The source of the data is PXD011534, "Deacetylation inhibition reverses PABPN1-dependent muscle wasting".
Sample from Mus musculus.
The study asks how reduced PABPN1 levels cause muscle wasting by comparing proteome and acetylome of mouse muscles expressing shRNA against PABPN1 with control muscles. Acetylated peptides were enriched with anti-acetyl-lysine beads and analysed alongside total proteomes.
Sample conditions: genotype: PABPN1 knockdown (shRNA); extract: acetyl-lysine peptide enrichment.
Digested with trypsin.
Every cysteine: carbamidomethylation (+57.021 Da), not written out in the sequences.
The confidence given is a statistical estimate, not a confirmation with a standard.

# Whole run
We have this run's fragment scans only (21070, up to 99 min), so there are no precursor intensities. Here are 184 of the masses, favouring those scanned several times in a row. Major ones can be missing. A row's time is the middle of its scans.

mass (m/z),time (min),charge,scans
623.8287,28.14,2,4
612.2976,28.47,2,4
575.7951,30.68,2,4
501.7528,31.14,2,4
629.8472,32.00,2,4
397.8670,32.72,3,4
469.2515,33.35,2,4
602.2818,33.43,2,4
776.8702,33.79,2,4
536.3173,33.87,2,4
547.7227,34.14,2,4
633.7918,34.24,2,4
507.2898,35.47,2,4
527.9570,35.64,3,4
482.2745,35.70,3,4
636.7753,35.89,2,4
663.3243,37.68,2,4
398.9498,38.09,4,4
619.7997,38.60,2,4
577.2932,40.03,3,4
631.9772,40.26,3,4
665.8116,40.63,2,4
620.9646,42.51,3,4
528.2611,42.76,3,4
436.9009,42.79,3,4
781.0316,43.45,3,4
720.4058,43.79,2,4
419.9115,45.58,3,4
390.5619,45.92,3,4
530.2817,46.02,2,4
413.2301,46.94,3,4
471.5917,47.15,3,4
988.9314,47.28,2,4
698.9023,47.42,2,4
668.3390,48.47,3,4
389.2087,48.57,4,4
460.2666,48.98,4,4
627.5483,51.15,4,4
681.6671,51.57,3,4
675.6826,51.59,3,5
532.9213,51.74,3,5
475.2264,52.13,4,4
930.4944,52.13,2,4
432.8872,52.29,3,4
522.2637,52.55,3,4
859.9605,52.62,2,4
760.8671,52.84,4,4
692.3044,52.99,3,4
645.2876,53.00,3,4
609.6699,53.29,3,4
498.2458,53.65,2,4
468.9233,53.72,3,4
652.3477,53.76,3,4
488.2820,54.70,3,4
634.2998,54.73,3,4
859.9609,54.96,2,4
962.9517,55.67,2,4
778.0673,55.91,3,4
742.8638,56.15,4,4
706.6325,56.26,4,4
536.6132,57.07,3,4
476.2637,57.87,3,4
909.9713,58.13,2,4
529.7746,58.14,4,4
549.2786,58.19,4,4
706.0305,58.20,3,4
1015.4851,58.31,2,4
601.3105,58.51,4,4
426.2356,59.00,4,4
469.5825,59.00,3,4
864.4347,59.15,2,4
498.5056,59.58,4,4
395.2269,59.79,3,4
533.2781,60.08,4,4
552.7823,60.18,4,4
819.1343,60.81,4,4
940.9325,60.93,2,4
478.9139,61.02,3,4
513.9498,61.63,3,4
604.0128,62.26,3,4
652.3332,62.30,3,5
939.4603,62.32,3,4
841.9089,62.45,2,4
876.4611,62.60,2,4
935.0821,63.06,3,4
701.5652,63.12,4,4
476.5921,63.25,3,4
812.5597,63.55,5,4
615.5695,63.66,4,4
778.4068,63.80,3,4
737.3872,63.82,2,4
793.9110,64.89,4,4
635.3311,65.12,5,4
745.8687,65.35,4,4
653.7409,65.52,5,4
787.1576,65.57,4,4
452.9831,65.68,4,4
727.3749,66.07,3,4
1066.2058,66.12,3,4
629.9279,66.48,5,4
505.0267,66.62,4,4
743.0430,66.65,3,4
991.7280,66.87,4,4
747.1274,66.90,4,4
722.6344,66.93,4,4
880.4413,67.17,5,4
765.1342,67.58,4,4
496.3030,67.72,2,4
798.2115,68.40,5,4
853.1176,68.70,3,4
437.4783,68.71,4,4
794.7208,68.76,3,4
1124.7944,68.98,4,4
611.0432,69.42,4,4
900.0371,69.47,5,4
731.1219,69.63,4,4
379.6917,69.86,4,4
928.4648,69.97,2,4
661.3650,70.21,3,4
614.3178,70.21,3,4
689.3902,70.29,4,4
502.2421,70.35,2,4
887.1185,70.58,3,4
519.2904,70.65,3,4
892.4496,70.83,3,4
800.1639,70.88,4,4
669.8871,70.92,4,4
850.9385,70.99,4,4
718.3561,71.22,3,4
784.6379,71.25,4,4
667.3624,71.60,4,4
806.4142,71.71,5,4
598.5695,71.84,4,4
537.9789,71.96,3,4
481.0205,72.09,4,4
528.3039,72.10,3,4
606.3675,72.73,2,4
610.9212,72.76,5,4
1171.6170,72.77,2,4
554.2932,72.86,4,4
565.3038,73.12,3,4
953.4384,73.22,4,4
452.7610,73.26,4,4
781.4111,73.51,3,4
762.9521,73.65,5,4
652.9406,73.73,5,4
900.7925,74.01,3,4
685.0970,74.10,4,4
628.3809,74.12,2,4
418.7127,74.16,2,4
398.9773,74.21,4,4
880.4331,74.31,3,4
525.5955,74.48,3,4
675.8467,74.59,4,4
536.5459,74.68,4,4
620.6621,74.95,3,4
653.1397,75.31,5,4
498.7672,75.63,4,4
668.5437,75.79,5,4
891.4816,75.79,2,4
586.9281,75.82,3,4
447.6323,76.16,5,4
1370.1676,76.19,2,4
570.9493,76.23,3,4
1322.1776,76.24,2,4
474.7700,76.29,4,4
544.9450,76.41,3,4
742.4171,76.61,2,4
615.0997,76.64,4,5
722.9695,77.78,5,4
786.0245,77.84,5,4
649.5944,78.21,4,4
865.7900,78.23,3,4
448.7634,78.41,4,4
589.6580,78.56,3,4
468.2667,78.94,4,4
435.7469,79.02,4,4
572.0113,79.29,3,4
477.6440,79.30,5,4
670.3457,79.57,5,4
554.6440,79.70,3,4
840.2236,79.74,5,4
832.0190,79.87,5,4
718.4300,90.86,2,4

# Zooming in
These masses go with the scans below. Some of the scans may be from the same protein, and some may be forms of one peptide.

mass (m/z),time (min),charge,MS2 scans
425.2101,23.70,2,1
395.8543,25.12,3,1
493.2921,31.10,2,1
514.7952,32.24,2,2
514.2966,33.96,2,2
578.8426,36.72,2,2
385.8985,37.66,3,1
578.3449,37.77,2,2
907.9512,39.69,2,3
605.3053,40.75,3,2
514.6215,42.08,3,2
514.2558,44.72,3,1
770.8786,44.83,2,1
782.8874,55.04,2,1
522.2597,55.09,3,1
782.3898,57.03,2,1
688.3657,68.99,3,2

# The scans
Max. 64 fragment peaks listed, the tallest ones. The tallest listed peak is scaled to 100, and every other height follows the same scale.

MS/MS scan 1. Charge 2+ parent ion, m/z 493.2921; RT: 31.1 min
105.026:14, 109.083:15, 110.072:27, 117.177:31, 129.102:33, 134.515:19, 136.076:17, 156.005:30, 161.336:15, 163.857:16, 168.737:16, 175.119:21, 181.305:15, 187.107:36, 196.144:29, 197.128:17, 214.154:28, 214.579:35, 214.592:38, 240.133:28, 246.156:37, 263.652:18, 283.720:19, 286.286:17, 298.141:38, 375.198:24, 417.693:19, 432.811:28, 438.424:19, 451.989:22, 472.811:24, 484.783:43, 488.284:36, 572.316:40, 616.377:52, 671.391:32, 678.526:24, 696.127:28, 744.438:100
Candidate peptides:
1) QIQKLEAR - 50%
2) QLQKLEAR - 50%
These differ only by I and L, which have the same mass.
Labelled peaks (first sequence): {"175.119": "y1", "214.154": "a2", "246.156": "y2", "375.198": "y3", "484.783": "precursor-NH3^2+", "488.284": "y4", "616.377": "y5", "744.438": "y6"}

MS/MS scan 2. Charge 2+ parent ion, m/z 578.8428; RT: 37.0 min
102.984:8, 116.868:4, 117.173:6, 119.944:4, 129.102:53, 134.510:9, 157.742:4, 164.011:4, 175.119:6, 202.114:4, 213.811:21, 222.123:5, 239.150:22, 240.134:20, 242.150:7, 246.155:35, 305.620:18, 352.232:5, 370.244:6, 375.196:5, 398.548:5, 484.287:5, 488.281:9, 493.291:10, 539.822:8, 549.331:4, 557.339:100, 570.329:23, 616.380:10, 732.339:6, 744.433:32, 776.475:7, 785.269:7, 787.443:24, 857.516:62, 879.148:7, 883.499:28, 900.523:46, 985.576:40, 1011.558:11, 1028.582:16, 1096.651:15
Candidate peptides:
1) KQIQK[Carbamyl]LEAR - 30%
2) KQLQK[Carbamyl]LEAR - 30%
These differ only by I and L, which have the same mass.
Labelled peaks (first sequence): {"175.119": "y1", "239.150": "b2-H2O", "240.134": "b2-NH3", "246.155": "y2", "352.232": "b3-H2O", "370.244": "b3", "375.196": "y3", "488.281": "y4", "570.329": "precursor-NH3^2+", "787.443": "y6", "883.499": "y7-NH3", "900.523": "y7", "1011.558": "y8-NH3", "1028.582": "y8"}

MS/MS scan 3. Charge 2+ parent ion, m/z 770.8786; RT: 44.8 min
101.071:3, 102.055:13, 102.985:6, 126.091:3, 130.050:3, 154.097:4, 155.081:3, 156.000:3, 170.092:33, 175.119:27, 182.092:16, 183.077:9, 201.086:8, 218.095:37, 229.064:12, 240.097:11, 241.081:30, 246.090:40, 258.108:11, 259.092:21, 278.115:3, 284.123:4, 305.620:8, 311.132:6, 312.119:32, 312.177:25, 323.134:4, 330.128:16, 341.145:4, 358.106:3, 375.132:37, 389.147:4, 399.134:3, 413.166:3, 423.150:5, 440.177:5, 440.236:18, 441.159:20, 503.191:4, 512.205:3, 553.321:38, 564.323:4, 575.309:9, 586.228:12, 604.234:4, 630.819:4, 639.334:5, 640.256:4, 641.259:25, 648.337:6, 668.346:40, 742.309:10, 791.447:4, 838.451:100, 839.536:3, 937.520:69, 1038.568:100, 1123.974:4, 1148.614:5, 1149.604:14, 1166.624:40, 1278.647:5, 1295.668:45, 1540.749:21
Candidate peptides:
1) NMEQTVK[Acetyl]DLQHR - 99%
Labelled peaks: {"101.071": "immonium Q", "102.055": "immonium E", "126.091": "immonium K(ac)-NH3", "175.119": "y1", "218.095": "a2", "229.064": "b2-NH3", "240.097": "int. EQ-H2O", "246.090": "b2", "258.108": "int. EQ", "312.177": "y2", "358.106": "b3-NH3", "375.132": "b3", "389.147": "int. MEQ", "440.236": "y3", "503.191": "b4", "553.321": "y4", "575.309": "y9-NH3^2+", "586.228": "b5-H2O", "604.234": "b5", "639.334": "y10-H2O^2+", "648.337": "y10^2+", "668.346": "y5", "838.451": "y6", "937.520": "y7", "1038.568": "y8", "1148.614": "y9-H2O", "1149.604": "y9-NH3", "1166.624": "y9", "1278.647": "y10-NH3", "1295.668": "y10", "1540.749": "precursor"}

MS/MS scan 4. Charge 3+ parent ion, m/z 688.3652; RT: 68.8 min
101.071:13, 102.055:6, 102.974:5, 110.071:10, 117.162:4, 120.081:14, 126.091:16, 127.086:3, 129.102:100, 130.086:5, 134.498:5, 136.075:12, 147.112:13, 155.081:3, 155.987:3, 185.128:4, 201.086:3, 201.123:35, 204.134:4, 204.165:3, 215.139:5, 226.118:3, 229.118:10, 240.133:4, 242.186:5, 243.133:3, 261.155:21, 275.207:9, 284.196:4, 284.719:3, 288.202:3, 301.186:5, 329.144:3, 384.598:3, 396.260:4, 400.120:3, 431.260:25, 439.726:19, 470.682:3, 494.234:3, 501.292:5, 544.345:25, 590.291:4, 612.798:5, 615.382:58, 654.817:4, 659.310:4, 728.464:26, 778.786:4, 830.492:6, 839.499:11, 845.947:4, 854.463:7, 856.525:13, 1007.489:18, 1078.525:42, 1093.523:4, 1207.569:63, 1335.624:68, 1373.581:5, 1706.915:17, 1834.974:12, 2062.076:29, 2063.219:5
Candidate peptides:
1) DLQHRLDEAEQLALK[Acetyl]GGK - 50%
2) DLQHRLDEAEQIALK[Acetyl]GGK - 50%
These differ only by I and L, which have the same mass.
Labelled peaks (first sequence): {"101.071": "immonium Q", "102.055": "immonium E", "110.071": "immonium H", "126.091": "immonium K(ac)-NH3", "129.102": "y1-H2O", "130.086": "y1-NH3", "147.112": "y1", "185.128": "int. LA", "201.086": "int. EA", "201.123": "a2", "204.134": "y2", "229.118": "b2", "261.155": "y3", "284.196": "int. LK[Acetyl]", "329.144": "int. AEQ", "431.260": "y4", "439.726": "b7^2+", "494.234": "b4", "544.345": "y5", "615.382": "y6", "659.310": "b11-H2O^2+", "728.464": "y7", "839.499": "y8-NH3", "856.525": "y8", "1007.489": "b8", "1078.525": "b9", "1207.569": "b10", "1335.624": "b11", "1706.915": "y15", "1834.974": "y16"}

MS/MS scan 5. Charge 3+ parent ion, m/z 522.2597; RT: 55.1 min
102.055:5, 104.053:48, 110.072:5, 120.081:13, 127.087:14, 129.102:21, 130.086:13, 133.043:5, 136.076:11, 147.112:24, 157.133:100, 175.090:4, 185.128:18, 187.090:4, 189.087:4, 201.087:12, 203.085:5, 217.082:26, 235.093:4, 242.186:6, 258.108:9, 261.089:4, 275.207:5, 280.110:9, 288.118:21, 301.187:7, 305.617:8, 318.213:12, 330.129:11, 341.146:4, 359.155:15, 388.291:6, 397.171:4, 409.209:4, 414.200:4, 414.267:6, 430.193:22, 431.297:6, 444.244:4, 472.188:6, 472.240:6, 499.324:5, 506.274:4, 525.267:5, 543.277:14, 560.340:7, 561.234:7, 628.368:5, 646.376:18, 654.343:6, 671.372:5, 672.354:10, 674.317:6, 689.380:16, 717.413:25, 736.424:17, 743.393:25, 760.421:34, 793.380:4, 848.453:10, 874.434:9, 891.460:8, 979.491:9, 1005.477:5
Candidate peptides:
1) AITDAAMMAEELK[Carbamyl]K - 90%
Labelled peaks: {"102.055": "immonium E", "104.053": "immonium M", "129.102": "y1-H2O", "130.086": "y1-NH3", "147.112": "y1", "157.133": "a2", "175.090": "int. AM-CO", "185.128": "b2", "189.087": "int. TD-CO", "201.087": "int. AE", "203.085": "int. AM", "217.082": "int. TD", "258.108": "int. DAA", "288.118": "int. TDA", "301.187": "y2-NH3", "318.213": "y2", "330.129": "int. AEE", "359.155": "int. TDAA", "414.267": "y3-NH3", "431.297": "y3", "444.244": "a5", "472.240": "b5", "525.267": "b6-H2O", "543.277": "b6", "560.340": "y4", "671.372": "y5-H2O", "672.354": "y5-NH3", "674.317": "b7", "689.380": "y5", "743.393": "y6-NH3", "760.421": "y6", "874.434": "y7-NH3", "891.460": "y7", "1005.477": "y8-NH3"}

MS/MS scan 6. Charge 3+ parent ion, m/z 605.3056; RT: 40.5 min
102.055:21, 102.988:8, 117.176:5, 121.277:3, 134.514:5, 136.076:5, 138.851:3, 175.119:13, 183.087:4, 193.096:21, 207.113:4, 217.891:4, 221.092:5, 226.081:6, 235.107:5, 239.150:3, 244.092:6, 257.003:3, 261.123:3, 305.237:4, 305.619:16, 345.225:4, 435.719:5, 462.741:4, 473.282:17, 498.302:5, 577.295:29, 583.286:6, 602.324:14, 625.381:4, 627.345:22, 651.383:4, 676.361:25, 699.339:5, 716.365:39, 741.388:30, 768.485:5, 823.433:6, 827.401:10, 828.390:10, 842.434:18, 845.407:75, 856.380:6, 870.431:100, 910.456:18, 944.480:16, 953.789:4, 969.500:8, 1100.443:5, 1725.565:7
Candidate peptides:
1) VRELENEVENEQK[Acetyl]R - 99%
Labelled peaks: {"102.055": "immonium E", "175.119": "y1", "226.081": "int. EN-H2O", "239.150": "b2-NH3", "244.092": "int. EN", "345.225": "y2", "435.719": "b7^2+", "473.282": "y3", "498.302": "b4", "602.324": "y4", "627.345": "b5", "699.339": "y5-NH3", "716.365": "y5", "741.388": "b6", "827.401": "y6-H2O", "828.390": "y6-NH3", "842.434": "a7", "845.407": "y6", "870.431": "b7", "944.480": "y7", "969.500": "b8"}

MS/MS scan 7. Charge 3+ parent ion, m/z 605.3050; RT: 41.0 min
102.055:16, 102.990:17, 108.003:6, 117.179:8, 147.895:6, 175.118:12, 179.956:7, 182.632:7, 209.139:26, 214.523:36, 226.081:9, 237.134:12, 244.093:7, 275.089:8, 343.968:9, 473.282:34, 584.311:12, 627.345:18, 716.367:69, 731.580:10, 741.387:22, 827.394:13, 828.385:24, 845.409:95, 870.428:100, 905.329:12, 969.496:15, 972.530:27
Same precursor as scan 6 and at about the same time. Recurring here: that scan's b5, b6, b7, b8, y1, y3, y5 and y6.
Candidate peptides:
1) VRELENEVENEQK[Acetyl]R - 99%
Labelled peaks: {"102.055": "immonium E", "175.118": "y1", "226.081": "int. EN-H2O", "244.093": "int. EN", "473.282": "y3", "584.311": "y4-H2O", "627.345": "b5", "716.367": "y5", "741.387": "b6", "827.394": "y6-H2O", "828.385": "y6-NH3", "845.409": "y6", "870.428": "b7", "969.496": "b8"}

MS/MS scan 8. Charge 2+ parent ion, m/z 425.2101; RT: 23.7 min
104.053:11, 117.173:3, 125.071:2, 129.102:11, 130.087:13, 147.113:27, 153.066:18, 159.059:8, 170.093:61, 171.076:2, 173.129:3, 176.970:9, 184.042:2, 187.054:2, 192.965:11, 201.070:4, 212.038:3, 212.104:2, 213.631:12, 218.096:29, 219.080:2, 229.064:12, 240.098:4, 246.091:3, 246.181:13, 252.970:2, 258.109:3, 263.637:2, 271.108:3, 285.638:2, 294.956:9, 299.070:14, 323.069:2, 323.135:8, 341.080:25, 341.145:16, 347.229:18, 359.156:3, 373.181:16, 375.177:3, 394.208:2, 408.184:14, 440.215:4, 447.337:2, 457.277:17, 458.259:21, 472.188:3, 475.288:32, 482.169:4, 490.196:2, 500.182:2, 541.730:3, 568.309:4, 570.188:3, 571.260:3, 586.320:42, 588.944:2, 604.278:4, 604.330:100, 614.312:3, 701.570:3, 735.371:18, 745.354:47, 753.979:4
Compared with scan 3, this peptide measures about 691.34 Da lighter. The peaks in common include that scan's b2. Moved by the same mass: scan 3's y6 to 147.113 (y1 here), y7 to 246.181 (y2 here), y8 to 347.229 (y3 here), y9 to 475.288 (y4 here), y10 to 604.330 (y5 here).
Candidate peptides:
1) NMEQTVK - 99%
Labelled peaks: {"104.053": "immonium M", "129.102": "y1-H2O", "130.087": "y1-NH3", "147.113": "y1", "218.096": "a2", "229.064": "b2-NH3", "240.098": "int. EQ-H2O", "246.091": "b2", "246.181": "y2", "258.109": "int. EQ", "341.145": "int. EQT-H2O", "347.229": "y3", "359.156": "int. EQT", "457.277": "y4-H2O", "458.259": "y4-NH3", "475.288": "y4", "490.196": "int. MEQT", "586.320": "y5-H2O", "604.330": "y5", "735.371": "y6"}

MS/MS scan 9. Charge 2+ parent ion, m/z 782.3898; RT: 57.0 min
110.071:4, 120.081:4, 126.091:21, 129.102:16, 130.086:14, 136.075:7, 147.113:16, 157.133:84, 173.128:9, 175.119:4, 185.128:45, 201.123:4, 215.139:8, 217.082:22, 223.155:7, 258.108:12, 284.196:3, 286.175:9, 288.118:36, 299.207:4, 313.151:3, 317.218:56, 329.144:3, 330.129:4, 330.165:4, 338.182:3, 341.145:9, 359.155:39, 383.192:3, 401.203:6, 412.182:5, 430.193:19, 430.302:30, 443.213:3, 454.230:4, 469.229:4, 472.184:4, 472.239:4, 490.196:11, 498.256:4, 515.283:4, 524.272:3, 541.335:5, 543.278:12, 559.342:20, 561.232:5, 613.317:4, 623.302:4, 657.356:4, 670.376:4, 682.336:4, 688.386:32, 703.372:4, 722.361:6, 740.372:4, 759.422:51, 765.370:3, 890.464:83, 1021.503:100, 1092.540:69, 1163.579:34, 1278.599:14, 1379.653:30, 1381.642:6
Compared with scan 5, this peptide measures about 0.99 Da lighter. Shared peaks include scan 5's b2, b5, b6 and y1. Shifted by that mass: that scan's y2 to 317.218, y3 to 430.302, y4 to 559.342, y5 to 688.386, y6 to 759.422.
Candidate peptides:
1) AITDAAMMAEELK[Acetyl]K - 99%
Labelled peaks: {"126.091": "immonium K(ac)-NH3", "129.102": "y1-H2O", "130.086": "y1-NH3", "147.113": "y1", "157.133": "a2", "185.128": "b2", "215.139": "int. IT", "217.082": "int. TD", "258.108": "int. DAA", "284.196": "int. LK[Acetyl]", "286.175": "b3", "288.118": "int. TDA", "299.207": "y2-H2O", "317.218": "y2", "330.129": "int. AEE", "330.165": "int. ITD", "359.155": "int. TDAA", "383.192": "b4-H2O", "401.203": "b4", "430.302": "y3", "443.213": "int. AEEL", "454.230": "b5-H2O", "472.239": "b5", "515.283": "a6", "541.335": "y4-H2O", "543.278": "b6", "559.342": "y4", "670.376": "y5-H2O", "688.386": "y5", "759.422": "y6", "890.464": "y7", "1021.503": "y8", "1092.540": "y9", "1163.579": "y10", "1278.599": "y11", "1379.653": "y12"}

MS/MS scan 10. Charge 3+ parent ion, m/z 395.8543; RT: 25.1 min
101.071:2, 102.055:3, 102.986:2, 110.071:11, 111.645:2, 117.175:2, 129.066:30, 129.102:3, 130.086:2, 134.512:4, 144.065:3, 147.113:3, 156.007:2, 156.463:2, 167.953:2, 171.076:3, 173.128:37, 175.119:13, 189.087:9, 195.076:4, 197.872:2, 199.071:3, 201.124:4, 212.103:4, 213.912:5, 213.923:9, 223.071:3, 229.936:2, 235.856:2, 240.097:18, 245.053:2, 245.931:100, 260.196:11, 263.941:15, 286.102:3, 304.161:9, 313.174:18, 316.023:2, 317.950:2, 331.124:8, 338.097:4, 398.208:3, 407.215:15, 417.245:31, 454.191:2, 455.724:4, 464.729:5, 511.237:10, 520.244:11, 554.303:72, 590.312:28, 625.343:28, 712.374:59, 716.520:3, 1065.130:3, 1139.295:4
Candidate peptides:
1) EQDTSAHLER - 99%
Labelled peaks: {"101.071": "immonium Q", "102.055": "a1", "110.071": "immonium H", "171.076": "int. TS-H2O", "175.119": "y1", "189.087": "int. TS", "240.097": "b2-H2O", "304.161": "y2", "313.174": "y5^2+", "398.208": "y7-H2O^2+", "407.215": "y7^2+", "417.245": "y3", "455.724": "y8-H2O^2+", "464.729": "y8^2+", "520.244": "y9-NH3^2+", "554.303": "y4", "625.343": "y5", "712.374": "y6"}

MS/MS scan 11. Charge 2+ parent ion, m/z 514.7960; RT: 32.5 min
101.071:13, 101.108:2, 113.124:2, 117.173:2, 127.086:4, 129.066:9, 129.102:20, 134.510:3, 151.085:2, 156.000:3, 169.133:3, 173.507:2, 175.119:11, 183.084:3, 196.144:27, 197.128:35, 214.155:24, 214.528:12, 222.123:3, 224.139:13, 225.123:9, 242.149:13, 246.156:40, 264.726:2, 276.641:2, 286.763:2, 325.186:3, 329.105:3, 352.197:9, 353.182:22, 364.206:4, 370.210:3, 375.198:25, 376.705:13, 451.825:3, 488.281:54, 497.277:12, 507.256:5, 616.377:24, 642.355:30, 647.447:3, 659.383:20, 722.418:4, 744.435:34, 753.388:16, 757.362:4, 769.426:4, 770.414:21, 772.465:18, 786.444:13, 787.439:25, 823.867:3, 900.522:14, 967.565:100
Candidate peptides:
1) QIQK[Carbamyl]LEAR - 45%
2) QLQK[Carbamyl]LEAR - 45%
These differ only by I and L, which have the same mass.
Labelled peaks (first sequence): {"101.071": "a1", "175.119": "y1", "214.155": "a2", "224.139": "b2-H2O", "225.123": "b2-NH3", "242.149": "b2", "246.156": "y2", "352.197": "b3-H2O", "353.182": "b3-NH3", "370.210": "b3", "375.198": "y3", "488.281": "y4", "642.355": "y5-NH3", "659.383": "y5", "769.426": "y6-H2O", "770.414": "y6-NH3", "787.439": "y6", "900.522": "y7"}

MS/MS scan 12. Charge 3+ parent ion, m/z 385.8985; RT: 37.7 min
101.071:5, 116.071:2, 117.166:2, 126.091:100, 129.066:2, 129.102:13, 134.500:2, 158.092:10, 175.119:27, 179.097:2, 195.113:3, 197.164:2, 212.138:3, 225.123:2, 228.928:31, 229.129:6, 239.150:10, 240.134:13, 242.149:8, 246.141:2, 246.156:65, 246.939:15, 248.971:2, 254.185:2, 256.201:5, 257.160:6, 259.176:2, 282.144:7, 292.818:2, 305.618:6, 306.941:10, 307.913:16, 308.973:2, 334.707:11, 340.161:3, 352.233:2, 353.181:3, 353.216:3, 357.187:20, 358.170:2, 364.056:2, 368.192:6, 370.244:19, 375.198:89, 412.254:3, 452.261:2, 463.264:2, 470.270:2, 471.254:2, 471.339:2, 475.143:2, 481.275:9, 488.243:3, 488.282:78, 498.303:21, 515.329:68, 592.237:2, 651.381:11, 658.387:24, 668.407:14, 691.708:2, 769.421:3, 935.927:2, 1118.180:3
Candidate peptides:
1) KQIQK[Acetyl]LEAR - 50%
2) KQLQK[Acetyl]LEAR - 50%
These differ only by I and L, which have the same mass.
Labelled peaks (first sequence): {"101.071": "immonium Q", "126.091": "immonium K(ac)-NH3", "158.092": "y1-NH3", "175.119": "y1", "179.097": "y3-H2O^2+", "229.129": "y2-NH3", "239.150": "b2-H2O", "240.134": "b2-NH3", "242.149": "int. QI", "246.156": "y2", "257.160": "b2", "334.707": "b5^2+", "352.233": "b3-H2O", "353.216": "b3-NH3", "357.187": "y3-H2O", "358.170": "y3-NH3", "370.244": "b3", "375.198": "y3", "412.254": "int. IQK[Acetyl]", "470.270": "y4-H2O", "471.254": "y4-NH3", "481.275": "b4-NH3", "488.282": "y4", "498.303": "b4", "651.381": "b5-NH3", "658.387": "y5", "668.407": "b5", "769.421": "y6-NH3"}

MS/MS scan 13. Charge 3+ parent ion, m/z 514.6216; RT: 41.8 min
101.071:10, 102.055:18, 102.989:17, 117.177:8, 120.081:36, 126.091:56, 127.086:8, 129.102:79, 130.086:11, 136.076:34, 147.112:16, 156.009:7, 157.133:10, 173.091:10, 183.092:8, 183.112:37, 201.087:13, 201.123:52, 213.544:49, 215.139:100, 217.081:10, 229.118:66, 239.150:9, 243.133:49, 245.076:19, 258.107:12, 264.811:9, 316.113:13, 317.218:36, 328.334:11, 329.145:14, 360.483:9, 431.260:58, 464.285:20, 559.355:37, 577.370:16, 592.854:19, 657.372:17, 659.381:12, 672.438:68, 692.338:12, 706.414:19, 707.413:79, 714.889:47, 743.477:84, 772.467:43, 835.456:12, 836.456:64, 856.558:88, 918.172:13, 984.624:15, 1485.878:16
Candidate peptides:
1) LDEAEQLALKGGK[Acetyl]K - 50%
2) LDEAEQIALKGGK[Acetyl]K - 50%
These differ only by I and L, which have the same mass.
Labelled peaks (first sequence): {"101.071": "immonium Q", "102.055": "immonium E", "126.091": "immonium K(ac)-NH3", "129.102": "y1-H2O", "130.086": "y1-NH3", "147.112": "y1", "201.123": "a2", "229.118": "b2", "316.113": "int. DEA", "317.218": "y2", "329.145": "int. AEQ", "431.260": "y4", "559.355": "y5", "592.854": "y11^2+", "657.372": "y12^2+", "672.438": "y6", "714.889": "y13^2+", "743.477": "y7", "856.558": "y8", "984.624": "y9"}

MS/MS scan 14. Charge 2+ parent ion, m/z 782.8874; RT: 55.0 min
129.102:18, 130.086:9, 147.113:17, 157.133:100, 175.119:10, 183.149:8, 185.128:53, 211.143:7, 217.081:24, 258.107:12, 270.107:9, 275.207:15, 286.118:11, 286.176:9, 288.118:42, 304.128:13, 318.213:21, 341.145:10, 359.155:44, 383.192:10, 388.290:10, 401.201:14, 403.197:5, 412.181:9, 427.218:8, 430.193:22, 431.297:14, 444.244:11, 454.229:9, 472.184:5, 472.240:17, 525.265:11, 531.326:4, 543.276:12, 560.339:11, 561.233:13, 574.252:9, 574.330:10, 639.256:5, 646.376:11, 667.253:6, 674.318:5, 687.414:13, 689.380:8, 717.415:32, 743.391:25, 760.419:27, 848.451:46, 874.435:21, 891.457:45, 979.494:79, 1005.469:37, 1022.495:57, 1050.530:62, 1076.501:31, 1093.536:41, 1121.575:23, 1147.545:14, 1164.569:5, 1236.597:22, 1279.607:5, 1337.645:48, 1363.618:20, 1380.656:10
The same neutral mass as scan 5, in a different charge state and at about the same time. Shared peaks include scan 5's b7, y1, y2, y3, y4, y5, y6 and y7.
Candidate peptides:
1) AITDAAMMAEELK[Carbamyl]K - 90%
Labelled peaks: {"129.102": "y1-H2O", "130.086": "y1-NH3", "147.113": "y1", "157.133": "a2", "185.128": "b2", "217.081": "int. TD", "258.107": "int. DAA", "270.107": "int. TDA-H2O", "286.176": "b3", "288.118": "int. TDA", "318.213": "y2", "359.155": "int. TDAA", "383.192": "b4-H2O", "401.201": "b4", "431.297": "y3", "444.244": "a5", "454.229": "b5-H2O", "472.240": "b5", "525.265": "b6-H2O", "543.276": "b6", "560.339": "y4", "674.318": "b7", "689.380": "y5", "743.391": "y6-NH3", "760.419": "y6", "874.435": "y7-NH3", "891.457": "y7", "1005.469": "y8-NH3", "1022.495": "y8", "1076.501": "y9-NH3", "1093.536": "y9", "1147.545": "y10-NH3", "1164.569": "y10", "1279.607": "y11", "1363.618": "y12-NH3", "1380.656": "y12"}

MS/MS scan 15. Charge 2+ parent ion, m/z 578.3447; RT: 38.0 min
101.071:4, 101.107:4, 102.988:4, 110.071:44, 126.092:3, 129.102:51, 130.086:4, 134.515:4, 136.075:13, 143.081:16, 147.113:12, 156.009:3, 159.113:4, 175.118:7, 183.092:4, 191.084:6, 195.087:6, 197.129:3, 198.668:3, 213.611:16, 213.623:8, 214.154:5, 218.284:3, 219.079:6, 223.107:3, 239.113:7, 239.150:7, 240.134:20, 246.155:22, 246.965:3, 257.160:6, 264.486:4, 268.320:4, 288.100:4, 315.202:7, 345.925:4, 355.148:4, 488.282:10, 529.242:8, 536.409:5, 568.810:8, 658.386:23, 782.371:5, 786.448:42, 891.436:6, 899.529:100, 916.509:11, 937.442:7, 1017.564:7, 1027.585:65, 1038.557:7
Candidate peptides:
1) KQIQK[Acetyl]LEAR - 50%
2) KQLQK[Acetyl]LEAR - 50%
These differ only by I and L, which have the same mass.
Labelled peaks (first sequence): {"101.071": "immonium Q", "101.107": "a1", "126.092": "immonium K(ac)-NH3", "175.118": "y1", "239.150": "b2-H2O", "240.134": "b2-NH3", "246.155": "y2", "257.160": "b2", "488.282": "y4", "658.386": "y5", "786.448": "y6", "899.529": "y7", "1027.585": "y8"}

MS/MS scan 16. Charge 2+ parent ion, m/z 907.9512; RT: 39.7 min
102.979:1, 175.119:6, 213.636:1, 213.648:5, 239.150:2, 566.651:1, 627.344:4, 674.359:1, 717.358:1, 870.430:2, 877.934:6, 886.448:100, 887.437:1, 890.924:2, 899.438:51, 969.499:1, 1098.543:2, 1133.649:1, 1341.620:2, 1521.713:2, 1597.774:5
Candidate peptides:
1) VRELENEVENEQK[Acetyl]R selected as M+1 - 75%
2) VRELENEVENEQ[Deamidated]K[Acetyl]R - 15%
The extra dalton could be deamidation or an isotope peak.
Labelled peaks (first sequence): {"175.119": "y1", "239.150": "b2-NH3", "627.344": "b5", "870.430": "b7", "969.499": "b8", "1098.543": "b9", "1341.620": "b11"}

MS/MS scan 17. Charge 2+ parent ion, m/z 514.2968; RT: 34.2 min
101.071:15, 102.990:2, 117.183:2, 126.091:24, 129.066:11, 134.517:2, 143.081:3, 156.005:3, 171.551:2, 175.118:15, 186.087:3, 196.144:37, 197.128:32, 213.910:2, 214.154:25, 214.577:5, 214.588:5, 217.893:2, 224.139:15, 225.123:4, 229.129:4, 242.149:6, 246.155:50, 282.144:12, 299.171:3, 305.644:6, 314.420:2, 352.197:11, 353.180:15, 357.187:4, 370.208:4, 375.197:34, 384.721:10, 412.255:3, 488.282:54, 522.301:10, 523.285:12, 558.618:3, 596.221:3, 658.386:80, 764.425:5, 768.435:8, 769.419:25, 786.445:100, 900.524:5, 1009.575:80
Candidate peptides:
1) QIQK[Acetyl]LEAR - 50%
2) QLQK[Acetyl]LEAR - 50%
These differ only by I and L, which have the same mass.
Labelled peaks (first sequence): {"101.071": "a1", "126.091": "immonium K(ac)-NH3", "175.118": "y1", "214.154": "a2", "224.139": "b2-H2O", "225.123": "b2-NH3", "229.129": "y2-NH3", "242.149": "b2", "246.155": "y2", "299.171": "int. QK[Acetyl]", "352.197": "b3-H2O", "353.180": "b3-NH3", "357.187": "y3-H2O", "370.208": "b3", "375.197": "y3", "384.721": "y6-H2O^2+", "412.255": "int. IQK[Acetyl]", "488.282": "y4", "522.301": "b4-H2O", "523.285": "b4-NH3", "658.386": "y5", "764.425": "b6-H2O", "768.435": "y6-H2O", "769.419": "y6-NH3", "786.445": "y6"}

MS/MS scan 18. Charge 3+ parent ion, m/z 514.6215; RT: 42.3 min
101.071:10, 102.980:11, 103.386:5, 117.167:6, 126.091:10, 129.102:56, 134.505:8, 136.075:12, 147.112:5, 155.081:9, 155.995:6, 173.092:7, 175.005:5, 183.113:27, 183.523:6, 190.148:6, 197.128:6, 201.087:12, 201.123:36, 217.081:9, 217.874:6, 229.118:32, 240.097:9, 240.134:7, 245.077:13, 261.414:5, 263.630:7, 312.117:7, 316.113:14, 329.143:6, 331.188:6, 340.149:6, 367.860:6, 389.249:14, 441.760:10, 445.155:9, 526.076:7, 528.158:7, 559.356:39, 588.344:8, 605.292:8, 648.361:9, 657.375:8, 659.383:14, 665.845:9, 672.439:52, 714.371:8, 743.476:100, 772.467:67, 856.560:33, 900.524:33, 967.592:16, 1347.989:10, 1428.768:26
Candidate peptides:
1) LDEAEQLALK[Acetyl]GGKK - 50%
2) LDEAEQIALK[Acetyl]GGKK - 50%
These differ only by I and L, which have the same mass.
Labelled peaks (first sequence): {"101.071": "immonium Q", "126.091": "immonium K(ac)-NH3", "129.102": "y1-H2O", "147.112": "y1", "173.092": "int. EA-CO", "201.087": "int. EA", "201.123": "a2", "217.081": "int. DE-CO", "229.118": "b2", "245.077": "int. DE", "316.113": "int. DEA", "329.143": "int. AEQ", "340.149": "b3-H2O", "389.249": "y4", "445.155": "int. DEAE", "559.356": "y5", "657.375": "y12^2+", "672.439": "y6", "743.476": "y7", "856.560": "y8", "967.592": "y9-NH3", "1428.768": "y13"}

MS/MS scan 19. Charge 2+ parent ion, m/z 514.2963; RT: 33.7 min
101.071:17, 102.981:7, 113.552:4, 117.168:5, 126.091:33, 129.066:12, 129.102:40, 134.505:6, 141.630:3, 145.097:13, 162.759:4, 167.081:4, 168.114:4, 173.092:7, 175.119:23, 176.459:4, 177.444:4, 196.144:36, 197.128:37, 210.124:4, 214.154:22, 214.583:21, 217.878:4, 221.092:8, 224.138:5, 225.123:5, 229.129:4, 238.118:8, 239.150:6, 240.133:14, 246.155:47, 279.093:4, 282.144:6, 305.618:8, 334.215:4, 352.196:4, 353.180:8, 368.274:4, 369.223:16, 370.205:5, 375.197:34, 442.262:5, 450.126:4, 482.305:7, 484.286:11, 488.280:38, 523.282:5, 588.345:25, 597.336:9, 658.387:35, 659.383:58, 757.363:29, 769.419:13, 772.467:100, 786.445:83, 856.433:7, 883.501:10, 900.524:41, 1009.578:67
Candidate peptides:
1) QIQK[Acetyl]LEAR - 50%
2) QLQK[Acetyl]LEAR - 50%
These differ only by I and L, which have the same mass.
Labelled peaks (first sequence): {"101.071": "a1", "126.091": "immonium K(ac)-NH3", "175.119": "y1", "214.154": "a2", "224.138": "b2-H2O", "225.123": "b2-NH3", "229.129": "y2-NH3", "246.155": "y2", "352.196": "b3-H2O", "353.180": "b3-NH3", "370.205": "b3", "375.197": "y3", "488.280": "y4", "523.282": "b4-NH3", "658.387": "y5", "769.419": "y6-NH3", "786.445": "y6"}

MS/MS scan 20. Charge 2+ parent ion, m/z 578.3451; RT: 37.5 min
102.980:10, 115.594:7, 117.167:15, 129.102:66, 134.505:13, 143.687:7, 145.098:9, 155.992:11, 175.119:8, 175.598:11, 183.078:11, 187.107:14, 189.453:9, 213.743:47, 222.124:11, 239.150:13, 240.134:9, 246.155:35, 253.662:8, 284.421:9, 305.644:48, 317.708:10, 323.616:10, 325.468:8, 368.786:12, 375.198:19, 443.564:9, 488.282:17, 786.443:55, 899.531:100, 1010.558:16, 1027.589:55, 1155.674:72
Candidate peptides:
1) KQIQK[Acetyl]LEAR - 50%
2) KQLQK[Acetyl]LEAR - 50%
These differ only by I and L, which have the same mass.
Labelled peaks (first sequence): {"175.119": "y1", "239.150": "b2-H2O", "240.134": "b2-NH3", "246.155": "y2", "375.198": "y3", "488.282": "y4", "786.443": "y6", "899.531": "y7", "1010.558": "y8-NH3", "1027.589": "y8"}

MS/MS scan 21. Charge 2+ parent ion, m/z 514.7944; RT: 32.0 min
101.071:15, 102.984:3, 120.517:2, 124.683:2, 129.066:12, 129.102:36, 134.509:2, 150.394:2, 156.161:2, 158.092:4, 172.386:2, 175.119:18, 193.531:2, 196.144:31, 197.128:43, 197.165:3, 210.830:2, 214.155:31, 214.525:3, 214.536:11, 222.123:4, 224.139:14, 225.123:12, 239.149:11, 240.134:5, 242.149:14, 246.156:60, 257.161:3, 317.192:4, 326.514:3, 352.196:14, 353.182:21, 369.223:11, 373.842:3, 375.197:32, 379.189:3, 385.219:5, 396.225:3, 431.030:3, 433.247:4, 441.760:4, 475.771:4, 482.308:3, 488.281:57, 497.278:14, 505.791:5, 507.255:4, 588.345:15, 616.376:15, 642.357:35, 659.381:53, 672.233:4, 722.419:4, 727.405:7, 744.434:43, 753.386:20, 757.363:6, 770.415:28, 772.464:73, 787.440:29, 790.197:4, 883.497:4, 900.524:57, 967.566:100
Candidate peptides:
1) QIQK[Carbamyl]LEAR - 45%
2) QLQK[Carbamyl]LEAR - 45%
These differ only by I and L, which have the same mass.
Labelled peaks (first sequence): {"101.071": "a1", "158.092": "y1-NH3", "175.119": "y1", "214.155": "a2", "224.139": "b2-H2O", "225.123": "b2-NH3", "242.149": "b2", "246.156": "y2", "352.196": "b3-H2O", "353.182": "b3-NH3", "375.197": "y3", "385.219": "y6-H2O^2+", "441.760": "y7-H2O^2+", "488.281": "y4", "505.791": "precursor-H2O^2+", "642.357": "y5-NH3", "659.381": "y5", "770.415": "y6-NH3", "787.440": "y6", "883.497": "y7-NH3", "900.524": "y7"}

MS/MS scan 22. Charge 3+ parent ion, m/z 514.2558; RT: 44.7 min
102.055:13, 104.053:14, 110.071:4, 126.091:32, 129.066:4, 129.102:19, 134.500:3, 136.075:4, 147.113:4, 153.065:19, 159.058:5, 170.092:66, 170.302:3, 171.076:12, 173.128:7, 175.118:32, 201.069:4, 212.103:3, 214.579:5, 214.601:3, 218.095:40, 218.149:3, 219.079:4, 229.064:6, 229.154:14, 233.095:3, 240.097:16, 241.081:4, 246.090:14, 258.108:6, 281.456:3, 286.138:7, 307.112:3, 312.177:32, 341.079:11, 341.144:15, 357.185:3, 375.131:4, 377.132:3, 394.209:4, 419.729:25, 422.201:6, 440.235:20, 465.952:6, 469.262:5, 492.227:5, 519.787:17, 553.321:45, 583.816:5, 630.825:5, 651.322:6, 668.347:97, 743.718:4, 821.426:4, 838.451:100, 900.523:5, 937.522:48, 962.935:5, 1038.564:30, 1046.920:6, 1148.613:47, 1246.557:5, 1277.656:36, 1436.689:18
Same neutral mass as scan 3, at another charge and at about the same time. Recurring here: scan 3's y1, y2, y3, y4, y5, y6, y7 and y8.
Candidate peptides:
1) NMEQTVK[Acetyl]DLQHR - 99%
Labelled peaks: {"102.055": "immonium E", "104.053": "immonium M", "110.071": "immonium H", "126.091": "immonium K(ac)-NH3", "175.118": "y1", "218.095": "a2", "229.064": "b2-NH3", "240.097": "int. EQ-H2O", "246.090": "b2", "258.108": "int. EQ", "286.138": "int. K[Acetyl]D", "312.177": "y2", "375.131": "b3", "419.729": "y6^2+", "440.235": "y3", "469.262": "y7^2+", "519.787": "y8^2+", "553.321": "y4", "583.816": "y9^2+", "651.322": "y5-NH3", "668.347": "y5", "821.426": "y6-NH3", "838.451": "y6", "937.522": "y7", "1038.564": "y8", "1148.613": "y9-H2O", "1277.656": "y10-H2O"}

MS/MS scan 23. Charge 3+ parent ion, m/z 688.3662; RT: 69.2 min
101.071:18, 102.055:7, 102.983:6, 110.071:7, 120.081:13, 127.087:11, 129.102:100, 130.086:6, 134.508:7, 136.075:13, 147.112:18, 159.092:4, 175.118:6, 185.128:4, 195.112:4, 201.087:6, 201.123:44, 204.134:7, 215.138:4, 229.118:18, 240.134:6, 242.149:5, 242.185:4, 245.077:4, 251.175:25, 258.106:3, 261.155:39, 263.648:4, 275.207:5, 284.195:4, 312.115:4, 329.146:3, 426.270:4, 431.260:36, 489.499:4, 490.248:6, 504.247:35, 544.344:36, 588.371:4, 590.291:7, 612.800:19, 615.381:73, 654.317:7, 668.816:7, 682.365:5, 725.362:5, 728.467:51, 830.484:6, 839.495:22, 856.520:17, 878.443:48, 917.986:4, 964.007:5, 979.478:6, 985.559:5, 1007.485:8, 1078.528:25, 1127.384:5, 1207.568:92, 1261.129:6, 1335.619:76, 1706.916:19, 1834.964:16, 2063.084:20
Candidate peptides:
1) DLQHRLDEAEQLALK[Acetyl]GGK - 50%
2) DLQHRLDEAEQIALK[Acetyl]GGK - 50%
These differ only by I and L, which have the same mass.
Labelled peaks (first sequence): {"101.071": "immonium Q", "102.055": "immonium E", "110.071": "immonium H", "129.102": "y1-H2O", "130.086": "y1-NH3", "147.112": "y1", "185.128": "int. LA", "201.087": "int. EA", "201.123": "a2", "204.134": "y2", "229.118": "b2", "242.149": "int. LQ", "245.077": "int. DE", "258.106": "int. EQ", "261.155": "y3", "284.195": "int. LK[Acetyl]", "329.146": "int. AEQ", "426.270": "int. QLAL", "431.260": "y4", "504.247": "b8^2+", "544.344": "y5", "615.381": "y6", "682.365": "precursor-H2O^3+", "728.467": "y7", "839.495": "y8-NH3", "856.520": "y8", "878.443": "b7", "917.986": "y16^2+", "985.559": "y9", "1007.485": "b8", "1078.528": "b9", "1207.568": "b10", "1335.619": "b11", "1706.916": "y15", "1834.964": "y16", "2063.084": "precursor"}

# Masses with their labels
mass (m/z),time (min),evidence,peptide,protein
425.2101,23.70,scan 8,NMEQTVK,Myh4 (or a close relative)
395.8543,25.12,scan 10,EQDTSAHLER,Myh4 (or a close relative)
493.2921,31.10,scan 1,QIQKLEAR (I or L uncertain),Myh4 (or a close relative)
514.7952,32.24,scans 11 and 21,QIQK[Carbamyl]LEAR (I or L uncertain),Myh4 (or a close relative)
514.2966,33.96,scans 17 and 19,QIQK[Acetyl]LEAR (I or L uncertain),Myh4 (or a close relative)
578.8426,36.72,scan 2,KQIQK[Carbamyl]LEAR (only a guess),"Myh4 (or a close relative), if the peptide is right"
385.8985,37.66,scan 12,KQIQK[Acetyl]LEAR (I or L uncertain),Myh4 (or a close relative)
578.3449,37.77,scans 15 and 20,KQIQK[Acetyl]LEAR (I or L uncertain),Myh4 (or a close relative)
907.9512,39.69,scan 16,VRELENEVENEQK[Acetyl]R selected as M+1 (uncertain),Myh4
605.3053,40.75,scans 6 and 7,VRELENEVENEQK[Acetyl]R,Myh4
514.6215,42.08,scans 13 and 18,LDEAEQLALKGGK[Acetyl]K (I or L uncertain),Myh4 (or a close relative)
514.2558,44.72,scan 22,NMEQTVK[Acetyl]DLQHR,Myh4 (or a close relative)
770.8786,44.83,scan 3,NMEQTVK[Acetyl]DLQHR,Myh4 (or a close relative)
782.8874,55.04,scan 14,AITDAAMMAEELK[Carbamyl]K,Myh4 (or a close relative)
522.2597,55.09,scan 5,AITDAAMMAEELK[Carbamyl]K,Myh4 (or a close relative)
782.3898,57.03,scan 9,AITDAAMMAEELK[Acetyl]K,Myh4 (or a close relative)
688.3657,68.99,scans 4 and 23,DLQHRLDEAEQLALK[Acetyl]GGK (I or L uncertain),Myh4 (or a close relative)

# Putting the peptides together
- Scans 1, 3, 4, 5, 6, 7, 8, 9, 10, 11, 12, 13, 14, 15, 16, 17, 18, 19, 20, 21, 22 and 23: 9 peptides of Myosin-4 (Myh4, Q5SX39). These scans cover residues 1762-1785 and 1789-1836 of its 1939 residues. 8 of the peptides could also come from a close relative. Scan 2 may belong here too.